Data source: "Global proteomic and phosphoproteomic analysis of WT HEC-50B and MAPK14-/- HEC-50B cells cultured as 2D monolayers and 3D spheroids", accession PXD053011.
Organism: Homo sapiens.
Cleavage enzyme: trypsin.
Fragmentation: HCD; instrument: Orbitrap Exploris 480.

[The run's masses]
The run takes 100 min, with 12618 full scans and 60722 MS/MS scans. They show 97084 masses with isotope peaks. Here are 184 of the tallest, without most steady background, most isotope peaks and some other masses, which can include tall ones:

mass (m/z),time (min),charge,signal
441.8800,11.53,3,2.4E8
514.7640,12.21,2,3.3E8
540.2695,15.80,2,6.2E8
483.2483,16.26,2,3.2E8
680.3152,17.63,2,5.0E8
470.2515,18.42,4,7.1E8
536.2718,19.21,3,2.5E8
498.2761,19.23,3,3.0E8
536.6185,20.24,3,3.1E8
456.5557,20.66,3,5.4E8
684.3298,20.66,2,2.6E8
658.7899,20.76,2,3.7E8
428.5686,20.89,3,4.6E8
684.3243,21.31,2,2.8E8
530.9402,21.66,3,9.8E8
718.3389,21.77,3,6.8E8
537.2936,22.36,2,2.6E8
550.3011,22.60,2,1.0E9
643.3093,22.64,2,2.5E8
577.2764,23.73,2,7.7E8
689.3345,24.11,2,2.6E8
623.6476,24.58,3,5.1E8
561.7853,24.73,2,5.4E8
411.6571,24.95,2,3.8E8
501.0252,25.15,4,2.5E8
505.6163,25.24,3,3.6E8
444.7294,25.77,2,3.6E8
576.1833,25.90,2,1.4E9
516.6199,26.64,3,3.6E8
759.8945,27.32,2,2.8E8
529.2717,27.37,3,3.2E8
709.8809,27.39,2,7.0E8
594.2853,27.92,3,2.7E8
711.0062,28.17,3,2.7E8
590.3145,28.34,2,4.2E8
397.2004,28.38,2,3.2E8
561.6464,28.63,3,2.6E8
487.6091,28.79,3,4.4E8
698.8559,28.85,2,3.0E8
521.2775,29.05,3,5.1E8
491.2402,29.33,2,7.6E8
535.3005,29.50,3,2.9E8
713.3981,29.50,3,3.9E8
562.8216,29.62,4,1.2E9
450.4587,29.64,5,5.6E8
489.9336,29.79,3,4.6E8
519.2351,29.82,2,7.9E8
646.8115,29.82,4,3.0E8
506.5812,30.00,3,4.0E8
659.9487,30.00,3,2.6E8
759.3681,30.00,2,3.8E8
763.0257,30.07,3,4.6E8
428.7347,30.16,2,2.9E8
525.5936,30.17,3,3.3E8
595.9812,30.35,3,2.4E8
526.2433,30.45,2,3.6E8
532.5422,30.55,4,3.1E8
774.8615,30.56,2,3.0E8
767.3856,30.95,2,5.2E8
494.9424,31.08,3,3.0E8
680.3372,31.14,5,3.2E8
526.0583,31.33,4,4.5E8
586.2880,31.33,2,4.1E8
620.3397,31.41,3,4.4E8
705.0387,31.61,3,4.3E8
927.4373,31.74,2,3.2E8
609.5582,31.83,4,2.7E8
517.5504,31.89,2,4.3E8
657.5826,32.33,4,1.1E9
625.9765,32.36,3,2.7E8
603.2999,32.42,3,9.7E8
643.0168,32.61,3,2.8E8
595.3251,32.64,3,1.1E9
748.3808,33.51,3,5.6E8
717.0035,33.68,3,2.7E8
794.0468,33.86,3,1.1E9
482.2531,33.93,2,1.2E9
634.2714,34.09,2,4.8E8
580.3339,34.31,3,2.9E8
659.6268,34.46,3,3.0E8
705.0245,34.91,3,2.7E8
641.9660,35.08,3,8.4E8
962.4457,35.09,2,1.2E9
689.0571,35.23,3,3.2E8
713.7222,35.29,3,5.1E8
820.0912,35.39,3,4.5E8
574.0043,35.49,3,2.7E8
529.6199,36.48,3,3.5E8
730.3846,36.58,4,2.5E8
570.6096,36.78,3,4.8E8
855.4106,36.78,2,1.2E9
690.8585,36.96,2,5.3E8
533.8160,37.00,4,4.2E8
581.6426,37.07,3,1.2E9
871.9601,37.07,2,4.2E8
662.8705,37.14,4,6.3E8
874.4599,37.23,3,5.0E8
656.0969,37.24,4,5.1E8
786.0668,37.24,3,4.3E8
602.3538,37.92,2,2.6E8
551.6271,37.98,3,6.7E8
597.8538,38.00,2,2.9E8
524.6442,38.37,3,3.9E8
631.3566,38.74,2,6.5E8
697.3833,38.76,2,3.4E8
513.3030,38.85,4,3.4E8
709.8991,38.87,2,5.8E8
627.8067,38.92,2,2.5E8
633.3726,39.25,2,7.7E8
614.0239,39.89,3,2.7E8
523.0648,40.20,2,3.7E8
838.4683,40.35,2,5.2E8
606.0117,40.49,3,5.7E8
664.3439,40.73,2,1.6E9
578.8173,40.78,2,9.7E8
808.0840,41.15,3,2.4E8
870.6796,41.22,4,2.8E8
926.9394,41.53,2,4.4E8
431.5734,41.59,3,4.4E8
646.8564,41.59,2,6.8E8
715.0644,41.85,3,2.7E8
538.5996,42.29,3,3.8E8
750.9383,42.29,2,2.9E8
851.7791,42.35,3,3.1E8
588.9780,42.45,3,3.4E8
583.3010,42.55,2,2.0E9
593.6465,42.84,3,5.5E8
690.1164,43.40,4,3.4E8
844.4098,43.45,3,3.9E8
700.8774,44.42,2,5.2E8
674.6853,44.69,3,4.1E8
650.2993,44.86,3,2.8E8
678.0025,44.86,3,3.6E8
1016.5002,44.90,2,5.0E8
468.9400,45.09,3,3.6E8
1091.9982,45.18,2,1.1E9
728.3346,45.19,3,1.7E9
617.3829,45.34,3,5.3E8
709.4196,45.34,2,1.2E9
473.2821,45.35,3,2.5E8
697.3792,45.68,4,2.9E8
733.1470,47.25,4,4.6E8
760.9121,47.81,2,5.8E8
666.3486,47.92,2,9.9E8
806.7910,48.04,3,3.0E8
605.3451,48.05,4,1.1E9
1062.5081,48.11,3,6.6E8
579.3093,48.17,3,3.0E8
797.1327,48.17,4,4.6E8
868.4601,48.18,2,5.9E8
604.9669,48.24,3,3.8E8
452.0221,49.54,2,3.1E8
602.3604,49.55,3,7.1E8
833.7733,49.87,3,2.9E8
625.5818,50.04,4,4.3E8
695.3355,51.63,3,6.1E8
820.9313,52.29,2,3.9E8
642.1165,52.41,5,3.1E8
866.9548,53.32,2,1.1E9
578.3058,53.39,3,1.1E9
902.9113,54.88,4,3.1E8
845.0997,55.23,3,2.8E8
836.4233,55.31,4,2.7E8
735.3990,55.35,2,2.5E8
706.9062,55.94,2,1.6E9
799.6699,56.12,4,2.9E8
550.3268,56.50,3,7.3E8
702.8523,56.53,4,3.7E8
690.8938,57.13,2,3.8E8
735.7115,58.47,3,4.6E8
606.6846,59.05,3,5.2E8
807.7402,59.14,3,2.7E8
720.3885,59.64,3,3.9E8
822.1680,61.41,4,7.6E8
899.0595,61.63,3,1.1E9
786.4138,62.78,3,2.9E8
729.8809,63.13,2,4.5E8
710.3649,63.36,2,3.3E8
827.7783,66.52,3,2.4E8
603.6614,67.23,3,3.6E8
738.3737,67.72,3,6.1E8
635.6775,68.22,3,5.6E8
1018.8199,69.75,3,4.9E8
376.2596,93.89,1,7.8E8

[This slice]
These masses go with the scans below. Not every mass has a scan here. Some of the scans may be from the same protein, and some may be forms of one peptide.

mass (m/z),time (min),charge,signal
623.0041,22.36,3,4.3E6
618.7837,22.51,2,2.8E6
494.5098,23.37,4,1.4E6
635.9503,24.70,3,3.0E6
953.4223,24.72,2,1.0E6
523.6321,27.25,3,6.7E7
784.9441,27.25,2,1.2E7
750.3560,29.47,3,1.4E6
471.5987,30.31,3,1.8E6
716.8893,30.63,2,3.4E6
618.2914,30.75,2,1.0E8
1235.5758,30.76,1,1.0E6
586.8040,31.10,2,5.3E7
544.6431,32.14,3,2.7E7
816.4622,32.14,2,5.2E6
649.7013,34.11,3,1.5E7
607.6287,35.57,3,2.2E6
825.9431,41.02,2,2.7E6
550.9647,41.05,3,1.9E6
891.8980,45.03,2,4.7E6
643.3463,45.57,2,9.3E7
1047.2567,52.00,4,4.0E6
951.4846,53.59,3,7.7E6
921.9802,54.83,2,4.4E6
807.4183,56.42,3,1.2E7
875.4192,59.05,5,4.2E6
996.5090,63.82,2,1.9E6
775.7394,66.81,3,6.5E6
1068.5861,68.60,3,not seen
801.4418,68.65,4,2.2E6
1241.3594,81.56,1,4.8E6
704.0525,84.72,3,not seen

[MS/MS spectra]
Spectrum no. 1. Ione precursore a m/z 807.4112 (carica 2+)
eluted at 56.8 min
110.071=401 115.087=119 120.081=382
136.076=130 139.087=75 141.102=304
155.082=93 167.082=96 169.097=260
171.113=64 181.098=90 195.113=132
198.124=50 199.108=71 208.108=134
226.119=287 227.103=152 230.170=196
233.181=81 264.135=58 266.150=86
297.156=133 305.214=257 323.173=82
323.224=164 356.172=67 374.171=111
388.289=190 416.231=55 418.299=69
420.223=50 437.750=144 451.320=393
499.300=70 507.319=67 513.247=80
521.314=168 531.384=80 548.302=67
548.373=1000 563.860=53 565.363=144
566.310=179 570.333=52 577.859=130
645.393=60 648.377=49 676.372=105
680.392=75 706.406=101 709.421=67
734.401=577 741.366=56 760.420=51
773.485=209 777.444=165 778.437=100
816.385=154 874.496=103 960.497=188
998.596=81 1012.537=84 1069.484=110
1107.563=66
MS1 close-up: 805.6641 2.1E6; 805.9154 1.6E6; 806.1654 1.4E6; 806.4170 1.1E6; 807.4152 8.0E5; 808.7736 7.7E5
Candidate: unassigned

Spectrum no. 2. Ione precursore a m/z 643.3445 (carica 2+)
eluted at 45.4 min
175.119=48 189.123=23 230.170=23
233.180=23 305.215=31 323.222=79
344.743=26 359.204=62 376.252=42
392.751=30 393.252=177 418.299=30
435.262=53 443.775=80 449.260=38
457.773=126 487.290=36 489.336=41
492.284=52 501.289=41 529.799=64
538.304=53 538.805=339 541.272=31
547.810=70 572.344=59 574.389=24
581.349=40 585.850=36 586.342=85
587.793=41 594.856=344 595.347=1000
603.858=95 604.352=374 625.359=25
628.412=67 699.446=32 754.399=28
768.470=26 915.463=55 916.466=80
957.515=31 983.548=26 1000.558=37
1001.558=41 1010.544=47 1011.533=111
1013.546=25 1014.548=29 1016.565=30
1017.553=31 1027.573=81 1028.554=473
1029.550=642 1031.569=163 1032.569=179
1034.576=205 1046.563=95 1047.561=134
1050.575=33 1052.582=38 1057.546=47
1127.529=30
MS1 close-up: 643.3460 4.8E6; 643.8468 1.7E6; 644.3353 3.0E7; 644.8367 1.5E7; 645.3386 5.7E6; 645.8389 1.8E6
Candidate: unknown

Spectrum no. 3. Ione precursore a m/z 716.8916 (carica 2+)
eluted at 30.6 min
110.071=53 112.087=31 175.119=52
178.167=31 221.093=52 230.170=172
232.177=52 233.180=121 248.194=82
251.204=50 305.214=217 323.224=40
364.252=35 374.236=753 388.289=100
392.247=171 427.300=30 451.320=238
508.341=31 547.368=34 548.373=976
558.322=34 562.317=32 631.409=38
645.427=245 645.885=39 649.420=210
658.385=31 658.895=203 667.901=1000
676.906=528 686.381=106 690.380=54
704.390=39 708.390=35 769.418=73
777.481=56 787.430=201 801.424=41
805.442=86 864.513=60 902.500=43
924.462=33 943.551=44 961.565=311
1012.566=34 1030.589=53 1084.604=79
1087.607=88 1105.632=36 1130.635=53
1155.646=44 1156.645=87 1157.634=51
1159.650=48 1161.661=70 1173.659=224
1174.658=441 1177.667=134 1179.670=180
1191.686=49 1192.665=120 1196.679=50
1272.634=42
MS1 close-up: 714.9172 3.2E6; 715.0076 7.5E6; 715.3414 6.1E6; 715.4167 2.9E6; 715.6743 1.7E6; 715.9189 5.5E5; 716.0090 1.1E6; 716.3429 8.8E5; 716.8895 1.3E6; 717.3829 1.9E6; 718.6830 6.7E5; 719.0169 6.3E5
Candidate: [+304.2071]-S[+79.9663]PSQTPK[+304.2071] [0.99]
Interpreted peaks:
m/z 305.214: tag ion
m/z 451.320: y_1
m/z 548.373: y_2
m/z 558.322: b_3-98
m/z 631.409: y_3-18
m/z 649.420: y_3
m/z 667.901: parent-98^2
m/z 686.381: b_4-98
m/z 777.481: y_4
m/z 787.430: b_5-98
m/z 864.513: y_5
m/z 943.551: y_6-18
m/z 961.565: y_6

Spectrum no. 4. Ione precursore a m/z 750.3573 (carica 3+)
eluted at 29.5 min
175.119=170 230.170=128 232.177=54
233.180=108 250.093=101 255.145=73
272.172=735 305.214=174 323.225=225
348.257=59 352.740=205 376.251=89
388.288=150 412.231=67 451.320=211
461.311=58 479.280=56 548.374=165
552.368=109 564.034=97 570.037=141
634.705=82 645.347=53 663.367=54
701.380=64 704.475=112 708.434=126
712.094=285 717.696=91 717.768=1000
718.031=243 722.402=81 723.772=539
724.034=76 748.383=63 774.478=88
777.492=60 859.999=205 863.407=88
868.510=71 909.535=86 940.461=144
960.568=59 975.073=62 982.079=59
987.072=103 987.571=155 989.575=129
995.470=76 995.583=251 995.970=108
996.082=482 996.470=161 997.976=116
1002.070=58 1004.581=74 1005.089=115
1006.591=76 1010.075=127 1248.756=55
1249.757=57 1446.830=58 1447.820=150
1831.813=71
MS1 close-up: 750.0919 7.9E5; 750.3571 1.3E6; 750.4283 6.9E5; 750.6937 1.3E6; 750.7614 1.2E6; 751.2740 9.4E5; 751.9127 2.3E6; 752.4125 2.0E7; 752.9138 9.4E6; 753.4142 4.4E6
Candidate: [+304.2071]-AGAEDDEEK[+304.2071]GEGT[+79.9663]PR [0.90]
Interpreted peaks:
m/z 175.119: y_1
m/z 255.145: y_2-17
m/z 272.172: y_2
m/z 305.214: tag ion
m/z 348.257: a_1
m/z 376.251: b_1
m/z 412.231: y_4-98
m/z 717.696: parent-98^3
m/z 748.383: b_5
m/z 863.407: b_6
m/z 940.461: b_13-98^2

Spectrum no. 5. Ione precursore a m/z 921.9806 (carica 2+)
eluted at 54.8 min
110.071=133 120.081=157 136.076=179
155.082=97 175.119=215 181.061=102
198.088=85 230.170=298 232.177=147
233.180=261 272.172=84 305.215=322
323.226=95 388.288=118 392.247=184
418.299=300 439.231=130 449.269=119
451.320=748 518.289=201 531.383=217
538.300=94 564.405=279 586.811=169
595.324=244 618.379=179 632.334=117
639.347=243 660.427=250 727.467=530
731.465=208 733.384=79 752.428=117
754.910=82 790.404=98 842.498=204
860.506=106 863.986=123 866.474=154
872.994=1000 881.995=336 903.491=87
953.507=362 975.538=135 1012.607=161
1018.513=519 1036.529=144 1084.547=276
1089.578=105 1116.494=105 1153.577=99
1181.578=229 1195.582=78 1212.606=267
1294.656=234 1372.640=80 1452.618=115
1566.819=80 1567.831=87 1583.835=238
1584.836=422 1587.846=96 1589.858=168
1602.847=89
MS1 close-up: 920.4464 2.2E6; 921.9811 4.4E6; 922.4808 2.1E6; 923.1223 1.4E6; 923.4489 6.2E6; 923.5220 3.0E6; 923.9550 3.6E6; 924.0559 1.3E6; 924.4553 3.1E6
Candidate: [+304.2071]-SGS[+79.9663]NTGLDYIK[+304.2071] [0.90]; else [+304.2071]-SGSNT[+79.9663]GLDYIK[+304.2071] [0.05]
Too few site-determining ions to place the modification firmly.
Interpreted peaks, taking the likeliest candidate:
m/z 136.076: Imm-Y
m/z 305.215: tag ion
m/z 392.247: b_1
m/z 449.269: b_2
m/z 451.320: y_1
m/z 518.289: b_3-98
m/z 564.405: y_2
m/z 632.334: b_4-98
m/z 727.467: y_3
m/z 733.384: b_5-98
m/z 790.404: b_6-98
m/z 842.498: y_4
m/z 872.994: parent-98^2
m/z 903.491: b_7-98
m/z 1012.607: y_6
m/z 1018.513: b_8-98
m/z 1116.494: b_8
m/z 1181.578: b_9-98
m/z 1294.656: b_10-98

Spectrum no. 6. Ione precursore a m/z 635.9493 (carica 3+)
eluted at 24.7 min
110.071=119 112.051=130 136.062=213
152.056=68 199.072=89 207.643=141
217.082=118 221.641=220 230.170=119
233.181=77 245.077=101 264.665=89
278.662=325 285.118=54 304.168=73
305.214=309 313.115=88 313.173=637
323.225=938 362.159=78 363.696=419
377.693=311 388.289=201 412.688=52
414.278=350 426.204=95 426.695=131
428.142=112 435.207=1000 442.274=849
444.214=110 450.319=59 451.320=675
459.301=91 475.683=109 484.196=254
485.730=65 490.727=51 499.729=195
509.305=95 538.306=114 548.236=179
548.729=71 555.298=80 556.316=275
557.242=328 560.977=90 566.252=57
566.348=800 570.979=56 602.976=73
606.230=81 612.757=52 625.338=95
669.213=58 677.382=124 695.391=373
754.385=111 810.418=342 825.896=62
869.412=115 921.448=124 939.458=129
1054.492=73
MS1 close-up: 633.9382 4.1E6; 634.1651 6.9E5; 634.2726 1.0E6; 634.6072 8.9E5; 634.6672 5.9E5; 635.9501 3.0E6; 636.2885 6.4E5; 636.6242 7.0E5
Candidate: [+304.2071]-HNS[+79.9663]EDEDEDK[+304.2071] [0.99]
Interpreted peaks:
m/z 110.071: Imm-H
m/z 217.082: int. ED-28
m/z 221.641: b_1^2
m/z 245.077: int. ED
m/z 278.662: b_2^2
m/z 305.214: tag ion
m/z 313.173: b_3-98^2
m/z 362.159: b_3^2
m/z 377.693: b_4-98^2
m/z 414.278: a_1
m/z 435.207: b_5-98^2
m/z 442.274: b_1
m/z 451.320: y_1
m/z 475.683: b_5-17^2
m/z 484.196: b_5^2
m/z 499.729: b_6-98^2
m/z 538.306: b_2-18
m/z 556.316: b_2
m/z 557.242: b_7-98^2
m/z 566.348: y_2
m/z 606.230: b_7^2
m/z 625.338: b_3-98
m/z 677.382: y_3-18
m/z 695.391: y_3
m/z 754.385: b_4-98
m/z 810.418: y_4
m/z 869.412: b_5-98
m/z 921.448: y_5-18
m/z 939.458: y_5
m/z 1054.492: y_6

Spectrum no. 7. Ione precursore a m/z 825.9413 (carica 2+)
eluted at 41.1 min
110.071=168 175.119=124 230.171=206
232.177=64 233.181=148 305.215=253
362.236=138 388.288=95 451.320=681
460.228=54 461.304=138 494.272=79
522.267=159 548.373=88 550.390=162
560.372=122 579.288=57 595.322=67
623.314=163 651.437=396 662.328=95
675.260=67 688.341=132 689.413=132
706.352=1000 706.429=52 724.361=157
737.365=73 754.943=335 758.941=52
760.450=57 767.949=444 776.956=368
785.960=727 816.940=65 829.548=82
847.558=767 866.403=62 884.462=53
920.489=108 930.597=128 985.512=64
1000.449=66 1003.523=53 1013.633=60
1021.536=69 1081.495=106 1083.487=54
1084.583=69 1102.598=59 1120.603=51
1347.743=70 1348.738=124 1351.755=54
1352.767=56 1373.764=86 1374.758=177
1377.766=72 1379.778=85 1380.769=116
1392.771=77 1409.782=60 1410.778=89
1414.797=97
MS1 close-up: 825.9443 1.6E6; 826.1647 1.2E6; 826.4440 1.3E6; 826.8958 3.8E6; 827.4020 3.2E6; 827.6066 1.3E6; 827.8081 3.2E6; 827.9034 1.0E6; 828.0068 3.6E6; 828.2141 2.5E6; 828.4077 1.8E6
Candidate: [+304.2071]-GC[+57.0215]TT[+79.9663]PVTVK[+304.2071] [0.99]
Interpreted peaks:
m/z 305.215: tag ion
m/z 362.236: b_1
m/z 451.320: y_1
m/z 494.272: a_2
m/z 522.267: b_2
m/z 550.390: y_2
m/z 595.322: a_3
m/z 623.314: b_3
m/z 651.437: y_3
m/z 706.352: b_4-98
m/z 776.956: parent-98^2
m/z 816.940: parent-18^2
m/z 829.548: y_5-18
m/z 847.558: y_5
m/z 930.597: y_6-98
m/z 1000.449: b_6
m/z 1003.523: b_7-98
m/z 1083.487: b_7-18
m/z 1102.598: b_8-98

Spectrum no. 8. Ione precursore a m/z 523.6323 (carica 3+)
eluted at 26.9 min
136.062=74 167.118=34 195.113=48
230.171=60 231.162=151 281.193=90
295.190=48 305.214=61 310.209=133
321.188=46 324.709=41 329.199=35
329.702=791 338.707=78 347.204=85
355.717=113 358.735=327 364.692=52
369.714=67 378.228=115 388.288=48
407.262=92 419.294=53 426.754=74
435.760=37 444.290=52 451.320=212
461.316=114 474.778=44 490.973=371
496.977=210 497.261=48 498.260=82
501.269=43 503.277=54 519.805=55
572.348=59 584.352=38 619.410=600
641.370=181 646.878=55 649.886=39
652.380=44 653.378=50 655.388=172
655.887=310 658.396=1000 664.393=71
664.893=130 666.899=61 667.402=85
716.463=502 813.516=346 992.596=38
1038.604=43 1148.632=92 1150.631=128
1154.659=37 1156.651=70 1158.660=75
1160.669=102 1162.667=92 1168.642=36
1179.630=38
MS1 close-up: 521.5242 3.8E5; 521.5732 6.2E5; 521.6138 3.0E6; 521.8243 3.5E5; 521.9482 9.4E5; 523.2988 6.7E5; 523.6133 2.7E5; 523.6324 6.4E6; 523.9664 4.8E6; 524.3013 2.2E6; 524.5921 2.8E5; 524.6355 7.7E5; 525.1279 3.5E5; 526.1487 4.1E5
Candidate: [+304.2071]-RQS[+79.9663]PPPAK[+304.2071] [0.99]
Interpreted peaks:
m/z 167.118: int. PP-28
m/z 195.113: int. PP
m/z 231.162: b_1^2
m/z 295.190: b_2^2
m/z 305.214: tag ion
m/z 310.209: y_3^2
m/z 329.702: b_3-98^2
m/z 358.735: y_4^2
m/z 378.228: b_4-98^2
m/z 407.262: y_5^2
m/z 426.754: b_5-98^2
m/z 451.320: y_1
m/z 461.316: b_1
m/z 490.973: parent-98^3
m/z 572.348: b_2-17
m/z 619.410: y_3
m/z 658.396: b_3-98
m/z 716.463: y_4
m/z 813.516: y_5

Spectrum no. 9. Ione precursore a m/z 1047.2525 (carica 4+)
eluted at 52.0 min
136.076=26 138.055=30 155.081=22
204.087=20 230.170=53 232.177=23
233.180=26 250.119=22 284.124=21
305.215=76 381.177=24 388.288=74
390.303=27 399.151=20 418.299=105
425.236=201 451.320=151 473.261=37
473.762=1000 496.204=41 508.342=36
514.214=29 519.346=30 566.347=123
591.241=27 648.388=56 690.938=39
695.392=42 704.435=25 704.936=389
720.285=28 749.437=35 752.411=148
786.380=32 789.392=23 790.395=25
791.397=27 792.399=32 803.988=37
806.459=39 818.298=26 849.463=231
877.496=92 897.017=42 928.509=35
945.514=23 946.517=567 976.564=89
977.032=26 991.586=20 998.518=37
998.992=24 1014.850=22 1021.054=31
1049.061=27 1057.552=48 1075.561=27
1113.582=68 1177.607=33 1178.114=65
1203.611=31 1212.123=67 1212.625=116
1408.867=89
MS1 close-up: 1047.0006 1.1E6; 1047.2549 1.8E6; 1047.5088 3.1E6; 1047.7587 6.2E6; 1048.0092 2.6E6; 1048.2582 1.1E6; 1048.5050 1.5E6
Candidate: [+304.2071]-ITETGAVK[+304.2071]PTGEC[+57.0215]SGEQS[+79.9663]PDTNYEPPGEDK[+304.2071] [0.95]
Interpreted peaks:
m/z 136.076: Imm-Y
m/z 155.081: int. PG
m/z 284.124: int. PGE
m/z 305.215: tag ion
m/z 381.177: int. EPPG
m/z 390.303: a_1
m/z 399.151: int. PGED
m/z 418.299: b_1
m/z 425.236: y_5^2
m/z 451.320: y_1
m/z 473.762: y_6^2
m/z 496.204: int. PPGED
m/z 519.346: b_2
m/z 566.347: y_2
m/z 591.241: int. PDTNY
m/z 648.388: b_3
m/z 695.392: y_3
m/z 704.936: b_8^2
m/z 720.285: int. PDTNYE
m/z 749.437: b_4
m/z 752.411: y_4
m/z 803.988: b_10^2
m/z 806.459: b_5
m/z 849.463: y_5
m/z 877.496: b_6
m/z 897.017: b_12^2
m/z 928.509: y_6-18
m/z 946.517: y_6
m/z 976.564: b_7
m/z 977.032: b_13^2
m/z 1049.061: b_15^2
m/z 1057.552: y_7-18
m/z 1075.561: y_7
m/z 1113.582: b_16^2
m/z 1177.607: b_17^2
m/z 1178.114: b_17^2 isotope
m/z 1212.123: b_18-98^2
m/z 1212.625: b_18-98^2 isotope
m/z 1408.867: b_8

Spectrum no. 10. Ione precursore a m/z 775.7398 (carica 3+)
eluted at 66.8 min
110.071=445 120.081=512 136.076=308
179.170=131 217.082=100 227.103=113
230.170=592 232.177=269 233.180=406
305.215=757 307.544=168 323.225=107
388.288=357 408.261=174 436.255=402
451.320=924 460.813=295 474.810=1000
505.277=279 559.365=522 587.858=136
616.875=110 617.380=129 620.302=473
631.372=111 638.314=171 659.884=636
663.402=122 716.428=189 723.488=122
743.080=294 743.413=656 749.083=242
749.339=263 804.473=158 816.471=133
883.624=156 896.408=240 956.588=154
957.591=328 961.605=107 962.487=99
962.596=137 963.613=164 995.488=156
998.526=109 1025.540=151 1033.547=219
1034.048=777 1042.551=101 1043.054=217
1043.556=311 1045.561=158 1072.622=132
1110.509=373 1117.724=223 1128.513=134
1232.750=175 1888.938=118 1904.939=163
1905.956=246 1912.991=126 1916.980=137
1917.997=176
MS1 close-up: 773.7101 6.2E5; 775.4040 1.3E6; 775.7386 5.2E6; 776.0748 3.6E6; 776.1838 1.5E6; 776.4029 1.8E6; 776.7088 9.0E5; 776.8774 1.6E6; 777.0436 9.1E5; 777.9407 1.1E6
Candidate: [+304.2071]-MS[+79.9663]DEFVDSFK[+304.2071]K[+304.2071] [0.99]
Interpreted peaks:
m/z 120.081: Imm-F
m/z 305.215: tag ion
m/z 408.261: a_1
m/z 436.255: b_1
m/z 451.320: y_1
m/z 505.277: b_2-98
m/z 559.365: y_4^2
m/z 616.875: y_5^2
m/z 617.380: y_5^2 isotope
m/z 620.302: b_3-98
m/z 743.080: parent-98^3
m/z 743.413: parent-98^3 isotope
m/z 749.339: b_4-98
m/z 804.473: y_8^2
m/z 883.624: y_2
m/z 896.408: b_5-98
m/z 995.488: b_6-98
m/z 1110.509: b_7-98
m/z 1117.724: y_4
m/z 1232.750: y_5

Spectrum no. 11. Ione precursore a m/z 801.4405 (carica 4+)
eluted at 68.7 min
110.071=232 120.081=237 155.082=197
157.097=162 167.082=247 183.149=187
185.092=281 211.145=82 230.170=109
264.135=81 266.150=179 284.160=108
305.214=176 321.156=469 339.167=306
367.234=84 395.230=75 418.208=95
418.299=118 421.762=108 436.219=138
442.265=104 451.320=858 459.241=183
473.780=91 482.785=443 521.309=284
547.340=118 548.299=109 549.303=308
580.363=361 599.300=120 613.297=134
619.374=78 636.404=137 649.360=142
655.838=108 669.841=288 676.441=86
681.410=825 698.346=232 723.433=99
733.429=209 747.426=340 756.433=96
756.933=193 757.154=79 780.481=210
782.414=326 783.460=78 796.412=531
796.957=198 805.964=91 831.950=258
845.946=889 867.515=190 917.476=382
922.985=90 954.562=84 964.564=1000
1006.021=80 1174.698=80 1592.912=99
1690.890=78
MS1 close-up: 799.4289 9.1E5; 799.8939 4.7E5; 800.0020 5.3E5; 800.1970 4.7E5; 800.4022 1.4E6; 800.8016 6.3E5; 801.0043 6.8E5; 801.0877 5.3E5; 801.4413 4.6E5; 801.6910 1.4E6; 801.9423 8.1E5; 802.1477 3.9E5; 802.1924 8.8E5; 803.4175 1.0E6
Candidate: [+304.2071]-QDSRGS[+79.9663]PLLGPVVPGPSPIPSVTEK[+304.2071] [0.80]; else [+304.2071]-QDS[+79.9663]RGSPLLGPVVPGPSPIPSVTEK[+304.2071] [0.20]
Too few site-determining ions to place the modification firmly.
Interpreted peaks, taking the likeliest candidate:
m/z 155.082: int. GP
m/z 157.097: int. PS-28
m/z 167.082: int. PS-18
m/z 183.149: int. PL-28
m/z 185.092: int. PS
m/z 211.145: int. PL
m/z 266.150: int. PSV-18
m/z 284.160: int. PSV
m/z 305.214: tag ion
m/z 339.167: int. PGPS
m/z 367.234: int. LGPV
m/z 395.230: int. PSPI
m/z 436.219: int. PGPSP
m/z 451.320: y_1
m/z 459.241: b_6-98^2
m/z 473.780: y_6-18^2
m/z 482.785: y_6^2
m/z 548.299: b_2
m/z 549.303: int. PGPSPI
m/z 580.363: y_2
m/z 613.297: b_8^2
m/z 649.360: b_10-98^2
m/z 669.841: b_9^2
m/z 681.410: y_3
m/z 698.346: b_10^2
m/z 747.426: b_12-98^2
m/z 756.933: y_12^2
m/z 780.481: y_4
m/z 796.412: b_12^2
m/z 796.957: b_13-98^2
m/z 845.946: b_13^2
m/z 867.515: y_5
m/z 917.476: b_6-98
m/z 922.985: b_15^2
m/z 964.564: y_6
m/z 1006.021: b_17-18^2
m/z 1174.698: y_8
m/z 1592.912: b_13-98
m/z 1690.890: b_13

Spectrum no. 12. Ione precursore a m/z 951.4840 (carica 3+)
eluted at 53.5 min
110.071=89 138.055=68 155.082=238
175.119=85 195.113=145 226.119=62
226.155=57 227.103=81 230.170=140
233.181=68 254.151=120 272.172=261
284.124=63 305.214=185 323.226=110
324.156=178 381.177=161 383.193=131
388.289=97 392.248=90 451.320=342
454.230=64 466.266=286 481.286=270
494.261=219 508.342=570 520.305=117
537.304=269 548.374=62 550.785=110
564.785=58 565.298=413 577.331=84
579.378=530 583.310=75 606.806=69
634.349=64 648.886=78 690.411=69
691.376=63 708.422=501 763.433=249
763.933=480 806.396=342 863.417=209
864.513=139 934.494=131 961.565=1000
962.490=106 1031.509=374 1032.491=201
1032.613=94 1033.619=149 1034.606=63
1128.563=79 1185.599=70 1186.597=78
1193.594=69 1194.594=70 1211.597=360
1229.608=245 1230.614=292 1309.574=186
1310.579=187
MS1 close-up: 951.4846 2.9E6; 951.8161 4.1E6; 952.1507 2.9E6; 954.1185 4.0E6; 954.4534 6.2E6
Candidate: [+304.2071]-SQGGGDGVS[+79.9663]PTPPEGLAPGVEAGK[+304.2071] [0.98]
Interpreted peaks:
m/z 155.082: int. PG
m/z 195.113: int. PP
m/z 226.119: int. APG
m/z 227.103: int. PE
m/z 254.151: int. PGV
m/z 284.124: int. PEG
m/z 305.214: tag ion
m/z 324.156: int. PPE
m/z 381.177: int. PPEG
m/z 383.193: int. PGVE
m/z 392.248: b_1
m/z 451.320: y_1
m/z 454.230: int. PGVEA
m/z 481.286: y_7^2
m/z 494.261: int. PPEGL
m/z 508.342: y_2
m/z 520.305: b_2
m/z 565.298: int. PPEGLA
m/z 577.331: b_3
m/z 579.378: y_3
m/z 634.349: b_4
m/z 690.411: y_4-18
m/z 691.376: b_5
m/z 708.422: y_4
m/z 763.433: y_13^2
m/z 806.396: b_6
m/z 863.417: b_7
m/z 864.513: y_6
m/z 934.494: a_8
m/z 961.565: y_7
m/z 962.490: b_8
m/z 1031.509: b_9-98
m/z 1032.613: y_8
m/z 1128.563: b_10-98
m/z 1229.608: b_11-98
m/z 1230.614: b_11-98 isotope
m/z 1309.574: b_11-18
m/z 1310.579: b_11-18 isotope

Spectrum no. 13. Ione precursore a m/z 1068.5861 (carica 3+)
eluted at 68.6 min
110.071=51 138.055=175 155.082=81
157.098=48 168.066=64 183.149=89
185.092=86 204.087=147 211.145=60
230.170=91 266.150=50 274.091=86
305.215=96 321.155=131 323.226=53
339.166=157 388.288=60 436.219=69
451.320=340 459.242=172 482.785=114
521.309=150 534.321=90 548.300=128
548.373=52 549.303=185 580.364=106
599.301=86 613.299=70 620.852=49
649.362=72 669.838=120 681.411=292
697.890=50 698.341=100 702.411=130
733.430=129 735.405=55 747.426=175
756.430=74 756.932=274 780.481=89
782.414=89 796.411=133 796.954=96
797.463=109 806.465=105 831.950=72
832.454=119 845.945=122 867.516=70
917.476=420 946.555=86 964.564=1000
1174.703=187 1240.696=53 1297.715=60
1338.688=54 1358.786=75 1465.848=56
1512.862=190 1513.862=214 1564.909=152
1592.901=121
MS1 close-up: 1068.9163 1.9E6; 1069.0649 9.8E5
Candidate: [+304.2071]-QDSRGS[+79.9663]PLLGPVVPGPSPIPSVTEK[+304.2071] isolated at M+1 [0.90]; else [+304.2071]-QDS[+79.9663]RGSPLLGPVVPGPSPIPSVTEK[+304.2071] isolated at M+1 [0.10]
Too few site-determining ions to place the modification firmly.
Interpreted peaks, taking the likeliest candidate:
m/z 155.082: int. GP
m/z 157.098: int. PS-28
m/z 183.149: int. PL-28
m/z 185.092: int. PS
m/z 211.145: int. PL
m/z 305.215: tag ion
m/z 339.166: int. PGPS
m/z 436.219: int. PGPSP
m/z 451.320: y_1
m/z 459.242: b_6-98^2
m/z 482.785: y_6^2
m/z 548.300: b_2
m/z 549.303: int. PGPSPI
m/z 580.364: y_2
m/z 613.299: b_8^2
m/z 620.852: b_9-98^2
m/z 649.362: b_10-98^2
m/z 669.838: b_9^2
m/z 681.411: y_3
m/z 697.890: b_11-98^2
m/z 747.426: b_12-98^2
m/z 756.932: y_12^2
m/z 780.481: y_4
m/z 796.411: b_12^2
m/z 796.954: b_13-98^2
m/z 797.463: y_13-18^2
m/z 806.465: y_13^2
m/z 845.945: b_13^2
m/z 867.516: y_5
m/z 917.476: b_6-98
m/z 946.555: y_6-18
m/z 964.564: y_6
m/z 1174.703: y_8
m/z 1240.696: b_9-98
m/z 1297.715: b_10-98
m/z 1358.786: y_10
m/z 1512.862: y_12
m/z 1513.862: y_12 isotope
m/z 1592.901: b_13-98

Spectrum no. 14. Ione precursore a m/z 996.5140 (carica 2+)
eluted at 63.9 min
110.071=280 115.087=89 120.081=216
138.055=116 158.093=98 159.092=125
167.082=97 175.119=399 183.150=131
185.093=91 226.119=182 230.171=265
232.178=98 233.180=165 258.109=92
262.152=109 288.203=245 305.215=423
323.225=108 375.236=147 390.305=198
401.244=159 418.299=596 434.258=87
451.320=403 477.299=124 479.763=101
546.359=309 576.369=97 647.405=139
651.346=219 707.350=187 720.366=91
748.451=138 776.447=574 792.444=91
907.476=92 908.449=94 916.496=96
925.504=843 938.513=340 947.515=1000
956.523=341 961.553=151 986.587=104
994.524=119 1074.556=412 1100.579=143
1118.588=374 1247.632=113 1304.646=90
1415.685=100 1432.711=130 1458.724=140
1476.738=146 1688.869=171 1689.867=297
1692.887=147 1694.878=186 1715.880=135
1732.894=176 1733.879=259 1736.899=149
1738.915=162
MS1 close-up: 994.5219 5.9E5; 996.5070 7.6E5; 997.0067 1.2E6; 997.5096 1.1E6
Candidate: [+304.2071]-LQTEPLSTS[+79.9663]FEISR [0.80]; else [+304.2071]-LQTEPLS[+79.9663]TSFEISR [0.05]
Too few site-determining ions to place the modification firmly.
Interpreted peaks, taking the likeliest candidate:
m/z 120.081: Imm-F
m/z 158.093: y_1-17
m/z 175.119: y_1
m/z 262.152: y_2
m/z 305.215: tag ion
m/z 375.236: y_3
m/z 390.305: a_1
m/z 418.299: b_1
m/z 546.359: b_2
m/z 647.405: b_3
m/z 651.346: y_5
m/z 720.366: y_6-98
m/z 748.451: a_4
m/z 776.447: b_4
m/z 908.449: y_8-98
m/z 947.515: parent-98^2
m/z 986.587: b_6
m/z 1118.588: y_10-98
m/z 1247.632: y_11-98
m/z 1476.738: y_13-98

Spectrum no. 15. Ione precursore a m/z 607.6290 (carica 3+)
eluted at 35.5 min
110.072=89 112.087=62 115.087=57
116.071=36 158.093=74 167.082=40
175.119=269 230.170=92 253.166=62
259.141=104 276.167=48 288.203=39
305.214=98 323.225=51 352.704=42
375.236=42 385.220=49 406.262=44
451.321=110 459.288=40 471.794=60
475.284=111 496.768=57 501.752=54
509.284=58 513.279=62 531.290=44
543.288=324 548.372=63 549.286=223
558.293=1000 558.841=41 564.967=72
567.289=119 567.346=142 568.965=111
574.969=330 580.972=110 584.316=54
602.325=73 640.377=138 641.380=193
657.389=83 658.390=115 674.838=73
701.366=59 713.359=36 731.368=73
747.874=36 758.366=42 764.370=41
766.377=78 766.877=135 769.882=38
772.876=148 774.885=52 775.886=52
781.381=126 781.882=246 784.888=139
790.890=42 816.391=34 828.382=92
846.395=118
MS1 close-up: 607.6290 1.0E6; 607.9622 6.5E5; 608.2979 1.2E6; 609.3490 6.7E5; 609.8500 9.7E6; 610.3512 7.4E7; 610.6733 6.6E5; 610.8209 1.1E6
Candidate: [+304.2071]-TSDLRDEASS[+79.9663]VTR [0.60]; else [+304.2071]-TSDLRDEAS[+79.9663]SVTR [0.40]
Too few site-determining ions to place the modification firmly.
Interpreted peaks, taking the likeliest candidate:
m/z 112.087: Imm-R-17
m/z 158.093: y_1-17
m/z 175.119: y_1
m/z 259.141: y_2-17
m/z 276.167: y_2
m/z 305.214: tag ion
m/z 375.236: y_3
m/z 385.220: int. DLR
m/z 406.262: b_1
m/z 475.284: b_2-18
m/z 496.768: b_6^2
m/z 501.752: y_9-98^2
m/z 531.290: y_5-98
m/z 558.293: y_10-98^2
m/z 574.969: parent-98^3
m/z 602.325: y_6-98
m/z 674.838: b_10-98^2
m/z 731.368: y_7-98
m/z 846.395: y_8-98

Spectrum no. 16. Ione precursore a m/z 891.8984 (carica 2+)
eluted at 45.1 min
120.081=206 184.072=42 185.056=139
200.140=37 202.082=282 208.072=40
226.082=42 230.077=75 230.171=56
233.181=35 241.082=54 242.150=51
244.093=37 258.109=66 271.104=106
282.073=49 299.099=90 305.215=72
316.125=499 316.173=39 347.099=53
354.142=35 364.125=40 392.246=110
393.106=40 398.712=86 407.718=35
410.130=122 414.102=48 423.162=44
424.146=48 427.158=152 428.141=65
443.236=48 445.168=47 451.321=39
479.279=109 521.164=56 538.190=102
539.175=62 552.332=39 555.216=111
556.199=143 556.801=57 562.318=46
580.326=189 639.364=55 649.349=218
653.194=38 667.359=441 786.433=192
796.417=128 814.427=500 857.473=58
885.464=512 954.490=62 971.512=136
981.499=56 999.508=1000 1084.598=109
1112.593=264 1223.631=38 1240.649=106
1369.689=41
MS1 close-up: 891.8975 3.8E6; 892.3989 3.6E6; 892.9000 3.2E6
Candidate: [+304.2071]-SSTSFANIQENS[+79.9663]N [0.99]
Interpreted peaks:
m/z 120.081: Imm-F
m/z 202.082: y_2-98
m/z 226.082: int. EN-18
m/z 242.150: int. IQ
m/z 244.093: int. EN
m/z 258.109: int. QE
m/z 305.215: tag ion
m/z 316.125: y_3-98
m/z 392.246: b_1
m/z 414.102: y_3
m/z 445.168: y_4-98
m/z 479.279: b_2
m/z 552.332: a_3
m/z 562.318: b_3-18
m/z 580.326: b_3
m/z 639.364: a_4
m/z 649.349: b_4-18
m/z 653.194: y_5-18
m/z 667.359: b_4
m/z 786.433: a_5
m/z 796.417: b_5-18
m/z 814.427: b_5
m/z 857.473: a_6
m/z 885.464: b_6
m/z 971.512: a_7
m/z 981.499: b_7-18
m/z 999.508: b_7
m/z 1084.598: a_8
m/z 1112.593: b_8
m/z 1223.631: b_9-17
m/z 1240.649: b_9
m/z 1369.689: b_10

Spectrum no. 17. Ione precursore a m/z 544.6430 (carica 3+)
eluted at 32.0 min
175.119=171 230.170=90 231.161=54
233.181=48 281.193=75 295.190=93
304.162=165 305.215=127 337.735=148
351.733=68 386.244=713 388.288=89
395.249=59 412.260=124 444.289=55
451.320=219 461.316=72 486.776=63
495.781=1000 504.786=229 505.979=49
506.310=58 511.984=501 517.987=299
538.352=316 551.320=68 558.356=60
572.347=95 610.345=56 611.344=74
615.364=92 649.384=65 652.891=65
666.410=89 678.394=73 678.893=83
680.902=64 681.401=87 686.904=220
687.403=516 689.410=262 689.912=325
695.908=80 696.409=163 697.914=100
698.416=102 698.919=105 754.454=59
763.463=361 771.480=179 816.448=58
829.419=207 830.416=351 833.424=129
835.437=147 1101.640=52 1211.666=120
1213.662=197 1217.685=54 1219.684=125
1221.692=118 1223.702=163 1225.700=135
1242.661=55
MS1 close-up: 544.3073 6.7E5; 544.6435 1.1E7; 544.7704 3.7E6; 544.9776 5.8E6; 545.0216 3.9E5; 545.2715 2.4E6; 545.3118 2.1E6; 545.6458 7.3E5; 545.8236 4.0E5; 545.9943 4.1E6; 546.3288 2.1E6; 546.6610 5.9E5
Candidate: [+304.2071]-RQLS[+79.9663]PQSK[+304.2071] [0.99]
Interpreted peaks:
m/z 231.161: b_1^2
m/z 295.190: b_2^2
m/z 305.215: tag ion
m/z 351.733: b_3^2
m/z 386.244: b_4-98^2
m/z 451.320: y_1
m/z 461.316: b_1
m/z 511.984: parent-98^3
m/z 538.352: y_2
m/z 572.347: b_2-17
m/z 649.384: y_3-17
m/z 666.410: y_3
m/z 763.463: y_4
m/z 771.480: b_4-98

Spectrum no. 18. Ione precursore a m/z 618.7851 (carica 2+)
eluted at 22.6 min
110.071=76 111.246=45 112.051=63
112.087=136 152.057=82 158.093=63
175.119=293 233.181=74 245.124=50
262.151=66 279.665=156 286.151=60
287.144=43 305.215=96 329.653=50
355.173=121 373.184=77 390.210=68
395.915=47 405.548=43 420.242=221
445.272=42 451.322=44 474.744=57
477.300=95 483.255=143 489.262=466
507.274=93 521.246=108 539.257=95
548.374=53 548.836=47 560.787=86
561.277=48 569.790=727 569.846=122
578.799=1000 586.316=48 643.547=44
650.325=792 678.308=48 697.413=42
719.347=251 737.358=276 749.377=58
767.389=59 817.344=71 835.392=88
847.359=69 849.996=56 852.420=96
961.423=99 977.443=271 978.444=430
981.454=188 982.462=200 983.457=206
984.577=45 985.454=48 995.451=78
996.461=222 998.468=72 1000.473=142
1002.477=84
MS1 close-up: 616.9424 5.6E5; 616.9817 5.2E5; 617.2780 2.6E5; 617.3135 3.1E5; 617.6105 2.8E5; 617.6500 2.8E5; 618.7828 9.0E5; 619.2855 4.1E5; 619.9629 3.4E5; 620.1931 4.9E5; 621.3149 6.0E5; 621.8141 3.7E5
Candidate: [+304.2071]-DS[+79.9663]PYQSR [0.95]
Interpreted peaks:
m/z 112.087: Imm-R-17
m/z 158.093: y_1-17
m/z 175.119: y_1
m/z 245.124: y_2-17
m/z 262.151: y_2
m/z 305.215: tag ion
m/z 373.184: y_3-17
m/z 390.210: y_3
m/z 420.242: b_1
m/z 489.262: b_2-98
m/z 569.790: parent-98^2
m/z 586.316: b_3-98
m/z 650.325: y_5
m/z 719.347: y_6-98
m/z 749.377: b_4-98
m/z 847.359: b_4

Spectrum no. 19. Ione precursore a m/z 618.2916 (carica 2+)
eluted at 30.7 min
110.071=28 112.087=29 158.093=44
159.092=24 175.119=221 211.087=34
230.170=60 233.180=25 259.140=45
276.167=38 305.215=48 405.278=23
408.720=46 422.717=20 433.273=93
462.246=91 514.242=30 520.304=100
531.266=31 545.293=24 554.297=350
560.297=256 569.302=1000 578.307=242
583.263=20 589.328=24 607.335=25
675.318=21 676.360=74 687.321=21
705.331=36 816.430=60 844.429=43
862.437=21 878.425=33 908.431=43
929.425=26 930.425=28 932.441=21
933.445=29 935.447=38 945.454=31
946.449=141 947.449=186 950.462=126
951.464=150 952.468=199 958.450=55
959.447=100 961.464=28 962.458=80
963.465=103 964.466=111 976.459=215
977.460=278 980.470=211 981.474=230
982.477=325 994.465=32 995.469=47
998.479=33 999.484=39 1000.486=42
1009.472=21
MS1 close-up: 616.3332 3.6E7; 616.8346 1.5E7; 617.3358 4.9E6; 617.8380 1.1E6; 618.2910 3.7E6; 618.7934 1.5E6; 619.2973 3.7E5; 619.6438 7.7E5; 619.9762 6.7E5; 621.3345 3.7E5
Candidate: [+304.2071]-QSSS[+79.9663]WTR [0.95]
Interpreted peaks:
m/z 112.087: Imm-R-17
m/z 158.093: y_1-17
m/z 159.092: Imm-W
m/z 175.119: y_1
m/z 259.140: y_2-17
m/z 276.167: y_2
m/z 305.215: tag ion
m/z 405.278: a_1
m/z 433.273: b_1
m/z 462.246: y_3
m/z 520.304: b_2
m/z 531.266: y_4-98
m/z 569.302: parent-98^2
m/z 589.328: b_3-18
m/z 607.335: b_3
m/z 676.360: b_4-98
m/z 705.331: y_6-98
m/z 862.437: b_5-98

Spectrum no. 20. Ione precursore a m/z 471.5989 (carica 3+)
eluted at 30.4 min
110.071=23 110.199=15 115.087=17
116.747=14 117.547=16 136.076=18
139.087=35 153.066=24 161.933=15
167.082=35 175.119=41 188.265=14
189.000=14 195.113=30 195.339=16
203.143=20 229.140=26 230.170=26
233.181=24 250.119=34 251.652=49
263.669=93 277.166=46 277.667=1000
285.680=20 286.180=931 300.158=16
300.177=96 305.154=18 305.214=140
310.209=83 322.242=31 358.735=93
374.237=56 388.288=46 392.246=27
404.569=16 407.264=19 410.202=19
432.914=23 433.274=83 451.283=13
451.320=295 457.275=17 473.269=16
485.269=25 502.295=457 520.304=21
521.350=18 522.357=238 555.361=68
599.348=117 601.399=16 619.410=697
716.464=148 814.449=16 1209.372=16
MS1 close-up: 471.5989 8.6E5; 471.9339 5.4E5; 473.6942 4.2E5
Compared with scan 8, the neutral mass is about 156.10 Da lighter. Shared peaks include scan 8's y_1, y_3, y_3^2, y_4, y_4^2 and y_5^2.
Candidate: [+304.2071]-QS[+79.9663]PPPAK[+304.2071] [0.99]
Interpreted peaks:
m/z 195.113: int. PP
m/z 305.214: tag ion
m/z 310.209: y_3^2
m/z 358.735: y_4^2
m/z 407.264: y_5^2
m/z 433.274: b_1
m/z 451.320: y_1
m/z 502.295: b_2-98
m/z 522.357: y_2
m/z 599.348: b_3-98
m/z 601.399: y_3-18
m/z 619.410: y_3
m/z 716.464: y_4

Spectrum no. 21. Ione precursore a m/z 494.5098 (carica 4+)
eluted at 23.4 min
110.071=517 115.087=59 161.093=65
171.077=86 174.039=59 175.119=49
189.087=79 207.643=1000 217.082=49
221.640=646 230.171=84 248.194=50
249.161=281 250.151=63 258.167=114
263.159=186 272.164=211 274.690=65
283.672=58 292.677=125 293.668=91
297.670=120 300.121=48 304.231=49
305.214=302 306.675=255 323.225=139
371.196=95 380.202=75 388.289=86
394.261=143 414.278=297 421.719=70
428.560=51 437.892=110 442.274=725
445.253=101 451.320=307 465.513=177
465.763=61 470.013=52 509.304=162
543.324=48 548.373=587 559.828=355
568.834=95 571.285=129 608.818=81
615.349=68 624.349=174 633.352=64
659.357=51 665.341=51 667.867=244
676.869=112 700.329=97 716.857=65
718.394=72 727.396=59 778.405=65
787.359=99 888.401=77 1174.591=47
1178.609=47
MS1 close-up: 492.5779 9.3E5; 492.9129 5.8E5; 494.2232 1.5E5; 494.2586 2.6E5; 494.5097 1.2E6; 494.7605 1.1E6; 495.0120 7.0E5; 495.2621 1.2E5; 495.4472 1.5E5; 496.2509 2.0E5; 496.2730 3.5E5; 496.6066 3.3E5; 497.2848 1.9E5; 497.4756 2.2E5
Candidate: [+304.2071]-HTSETTERT[+79.9663]PK[+304.2071] [0.80]; else [+304.2071]-HTS[+79.9663]ETTERTPK[+304.2071] [0.10]
Too few site-determining ions to place the modification firmly.
Interpreted peaks, taking the likeliest candidate:
m/z 110.071: Imm-H
m/z 161.093: int. TS-28
m/z 171.077: int. TS-18
m/z 189.087: int. TS
m/z 217.082: int. SE
m/z 221.640: b_1^2
m/z 263.159: b_2-18^2
m/z 272.164: b_2^2
m/z 274.690: y_2^2
m/z 305.214: tag ion
m/z 306.675: b_3-18^2
m/z 371.196: b_4-18^2
m/z 380.202: b_4^2
m/z 394.261: y_4-98^2
m/z 414.278: a_1
m/z 421.719: b_5-18^2
m/z 442.274: b_1
m/z 451.320: y_1
m/z 470.013: parent-98^4
m/z 509.304: y_6-98^2
m/z 543.324: b_2
m/z 548.373: y_2
m/z 559.828: y_7-98^2
m/z 608.818: y_7^2
m/z 624.349: y_8-98^2
m/z 665.341: b_9-98^2
m/z 667.867: y_9-98^2
m/z 716.857: y_9^2
m/z 718.394: y_10-98^2

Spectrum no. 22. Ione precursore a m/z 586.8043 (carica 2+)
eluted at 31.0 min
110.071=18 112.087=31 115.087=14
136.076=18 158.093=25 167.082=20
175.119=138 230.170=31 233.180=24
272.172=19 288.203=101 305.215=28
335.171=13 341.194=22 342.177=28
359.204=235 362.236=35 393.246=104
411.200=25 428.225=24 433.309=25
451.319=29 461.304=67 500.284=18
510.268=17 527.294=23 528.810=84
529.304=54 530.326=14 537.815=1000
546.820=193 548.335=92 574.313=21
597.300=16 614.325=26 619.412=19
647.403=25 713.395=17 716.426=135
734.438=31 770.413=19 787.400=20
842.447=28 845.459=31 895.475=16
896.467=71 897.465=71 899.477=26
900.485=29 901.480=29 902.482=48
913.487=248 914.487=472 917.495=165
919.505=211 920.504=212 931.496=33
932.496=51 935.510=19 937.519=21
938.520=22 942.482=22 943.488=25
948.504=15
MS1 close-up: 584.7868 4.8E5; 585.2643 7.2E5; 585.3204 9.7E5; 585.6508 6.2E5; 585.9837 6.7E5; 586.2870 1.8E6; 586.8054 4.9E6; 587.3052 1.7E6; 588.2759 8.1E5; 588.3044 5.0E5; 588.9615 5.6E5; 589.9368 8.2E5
Candidate: [+304.2071]-GVSVS[+79.9663]PSR [0.99]
Interpreted peaks:
m/z 112.087: Imm-R-17
m/z 158.093: y_1-17
m/z 175.119: y_1
m/z 305.215: tag ion
m/z 341.194: y_3-18
m/z 342.177: y_3-17
m/z 359.204: y_3
m/z 362.236: b_1
m/z 428.225: y_4-98
m/z 433.309: a_2
m/z 461.304: b_2
m/z 527.294: y_5-98
m/z 530.326: b_3-18
m/z 537.815: parent-98^2
m/z 548.335: b_3
m/z 614.325: y_6-98
m/z 619.412: a_4
m/z 647.403: b_4
m/z 713.395: y_7-98
m/z 716.426: b_5-98

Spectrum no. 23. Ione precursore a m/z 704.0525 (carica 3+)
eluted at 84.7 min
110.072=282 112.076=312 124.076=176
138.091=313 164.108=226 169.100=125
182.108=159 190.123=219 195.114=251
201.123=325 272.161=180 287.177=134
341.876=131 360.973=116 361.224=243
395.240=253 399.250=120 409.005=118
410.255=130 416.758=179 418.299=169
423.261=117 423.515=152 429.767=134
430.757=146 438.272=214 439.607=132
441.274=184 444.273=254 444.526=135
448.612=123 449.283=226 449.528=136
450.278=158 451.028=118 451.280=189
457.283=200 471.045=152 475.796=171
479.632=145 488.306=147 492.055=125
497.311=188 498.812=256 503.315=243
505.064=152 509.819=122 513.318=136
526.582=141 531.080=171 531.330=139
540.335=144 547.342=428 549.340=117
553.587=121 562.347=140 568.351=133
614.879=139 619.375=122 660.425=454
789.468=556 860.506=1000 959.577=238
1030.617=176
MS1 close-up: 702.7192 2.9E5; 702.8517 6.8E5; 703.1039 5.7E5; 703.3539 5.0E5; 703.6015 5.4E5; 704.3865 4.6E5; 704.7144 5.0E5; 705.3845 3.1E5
Candidate: [+304.2071]-IEIEAVAIQGPLTTAS[+79.9663]L [0.85]; else [+304.2071]-IEIEAVAIQGPLT[+79.9663]TASL [0.10]; else [+304.2071]-IEIEAVAIQGPLTT[+79.9663]ASL [0.05]
Too few site-determining ions to place the modification firmly.
Interpreted peaks, taking the likeliest candidate:
m/z 201.123: y_2-98
m/z 272.161: y_3-98
m/z 418.299: b_1
m/z 547.342: b_2
m/z 660.425: b_3
m/z 789.468: b_4
m/z 860.506: b_5
m/z 959.577: b_6
m/z 1030.617: b_7

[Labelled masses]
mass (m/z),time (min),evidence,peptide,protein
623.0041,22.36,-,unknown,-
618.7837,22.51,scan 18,[+304.2071]-DS[+79.9663]PYQSR,SRSF9
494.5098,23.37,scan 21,[+304.2071]-HTSETTERT[+79.9663]PK[+304.2071] (site uncertain),CENPF
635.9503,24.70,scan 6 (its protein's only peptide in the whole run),[+304.2071]-HNS[+79.9663]EDEDEDK[+304.2071],SLU7 (rests on one peptide)
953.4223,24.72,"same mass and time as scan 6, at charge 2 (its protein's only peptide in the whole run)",[+304.2071]-HNS[+79.9663]EDEDEDK[+304.2071],SLU7 (rests on one peptide)
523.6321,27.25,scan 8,[+304.2071]-RQS[+79.9663]PPPAK[+304.2071],ZC3H18
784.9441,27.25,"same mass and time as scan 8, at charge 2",[+304.2071]-RQS[+79.9663]PPPAK[+304.2071],ZC3H18
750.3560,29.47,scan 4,[+304.2071]-AGAEDDEEK[+304.2071]GEGT[+79.9663]PR,ZC3H18
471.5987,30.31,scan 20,[+304.2071]-QS[+79.9663]PPPAK[+304.2071],ZC3H18
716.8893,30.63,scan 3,[+304.2071]-S[+79.9663]PSQTPK[+304.2071],HRH1
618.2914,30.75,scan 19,[+304.2071]-QSSS[+79.9663]WTR,BAD
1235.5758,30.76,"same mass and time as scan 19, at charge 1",[+304.2071]-QSSS[+79.9663]WTR,BAD
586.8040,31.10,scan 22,[+304.2071]-GVSVS[+79.9663]PSR,ZC3H18
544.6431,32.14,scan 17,[+304.2071]-RQLS[+79.9663]PQSK[+304.2071],ZC3H18
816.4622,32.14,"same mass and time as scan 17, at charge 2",[+304.2071]-RQLS[+79.9663]PQSK[+304.2071],ZC3H18
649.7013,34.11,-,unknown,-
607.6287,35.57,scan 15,[+304.2071]-TSDLRDEASS[+79.9663]VTR (site uncertain),ZC3H18
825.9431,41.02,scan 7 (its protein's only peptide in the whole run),[+304.2071]-GC[+57.0215]TT[+79.9663]PVTVK[+304.2071],KIF20B (rests on one peptide)
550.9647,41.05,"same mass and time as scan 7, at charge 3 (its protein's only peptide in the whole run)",[+304.2071]-GC[+57.0215]TT[+79.9663]PVTVK[+304.2071],KIF20B (rests on one peptide)
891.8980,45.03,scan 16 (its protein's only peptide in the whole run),[+304.2071]-SSTSFANIQENS[+79.9663]N,OSTM1 (rests on one peptide)
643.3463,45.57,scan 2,unknown,-
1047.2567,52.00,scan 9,[+304.2071]-ITETGAVK[+304.2071]PTGEC[+57.0215]SGEQS[+79.9663]PDTNYEPPGEDK[+304.2071],CENPF
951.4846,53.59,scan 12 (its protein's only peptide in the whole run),[+304.2071]-SQGGGDGVS[+79.9663]PTPPEGLAPGVEAGK[+304.2071],ABR (rests on one peptide)
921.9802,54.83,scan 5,[+304.2071]-SGS[+79.9663]NTGLDYIK[+304.2071] (site uncertain),HRH1
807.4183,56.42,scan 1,unknown,-
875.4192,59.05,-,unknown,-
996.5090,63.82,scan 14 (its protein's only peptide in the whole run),[+304.2071]-LQTEPLSTS[+79.9663]FEISR (site uncertain),KIF20B (rests on one peptide)
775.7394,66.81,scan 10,[+304.2071]-MS[+79.9663]DEFVDSFK[+304.2071]K[+304.2071],BAD
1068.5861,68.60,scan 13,[+304.2071]-QDSRGS[+79.9663]PLLGPVVPGPSPIPSVTEK[+304.2071] isolated at M+1 (site uncertain),CENPF
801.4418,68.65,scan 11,[+304.2071]-QDSRGS[+79.9663]PLLGPVVPGPSPIPSVTEK[+304.2071] (site uncertain),CENPF
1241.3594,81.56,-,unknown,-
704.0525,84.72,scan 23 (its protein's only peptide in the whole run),[+304.2071]-IEIEAVAIQGPLTTAS[+79.9663]L (site uncertain),RIDA (rests on one peptide)

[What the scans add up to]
- Scans 3 and 5: 2 peptides of Histamine H1 receptor (HRH1, P35367). These scans cover residues 275-281 and 378-388 of its 487 residues.
- Scans 4, 8, 15, 17, 20 and 22: 6 peptides of Zinc finger CCCH domain-containing protein 18 (ZC3H18, Q86VM9). These scans cover residues 109-121, 150-164, 530-537, 840-847 and 890-897 of its 953 residues.
- Scans 7 and 14: 2 peptides of Kinesin-like protein KIF20B (KIF20B, Q96Q89). These scans cover residues 1580-1593 and 1641-1649 of its 1820 residues.
- Scans 9, 11, 13 and 21: 3 peptides of Centromere protein F (CENPF, P49454). These scans cover residues 1677-1687, 1709-1738 and 2895-2919 of its 3114 residues.
- Scans 10 and 19: 2 peptides of Bcl2-associated agonist of cell death (BAD, Q92934). These scans cover residues 117-127 and 143-149 of its 168 residues.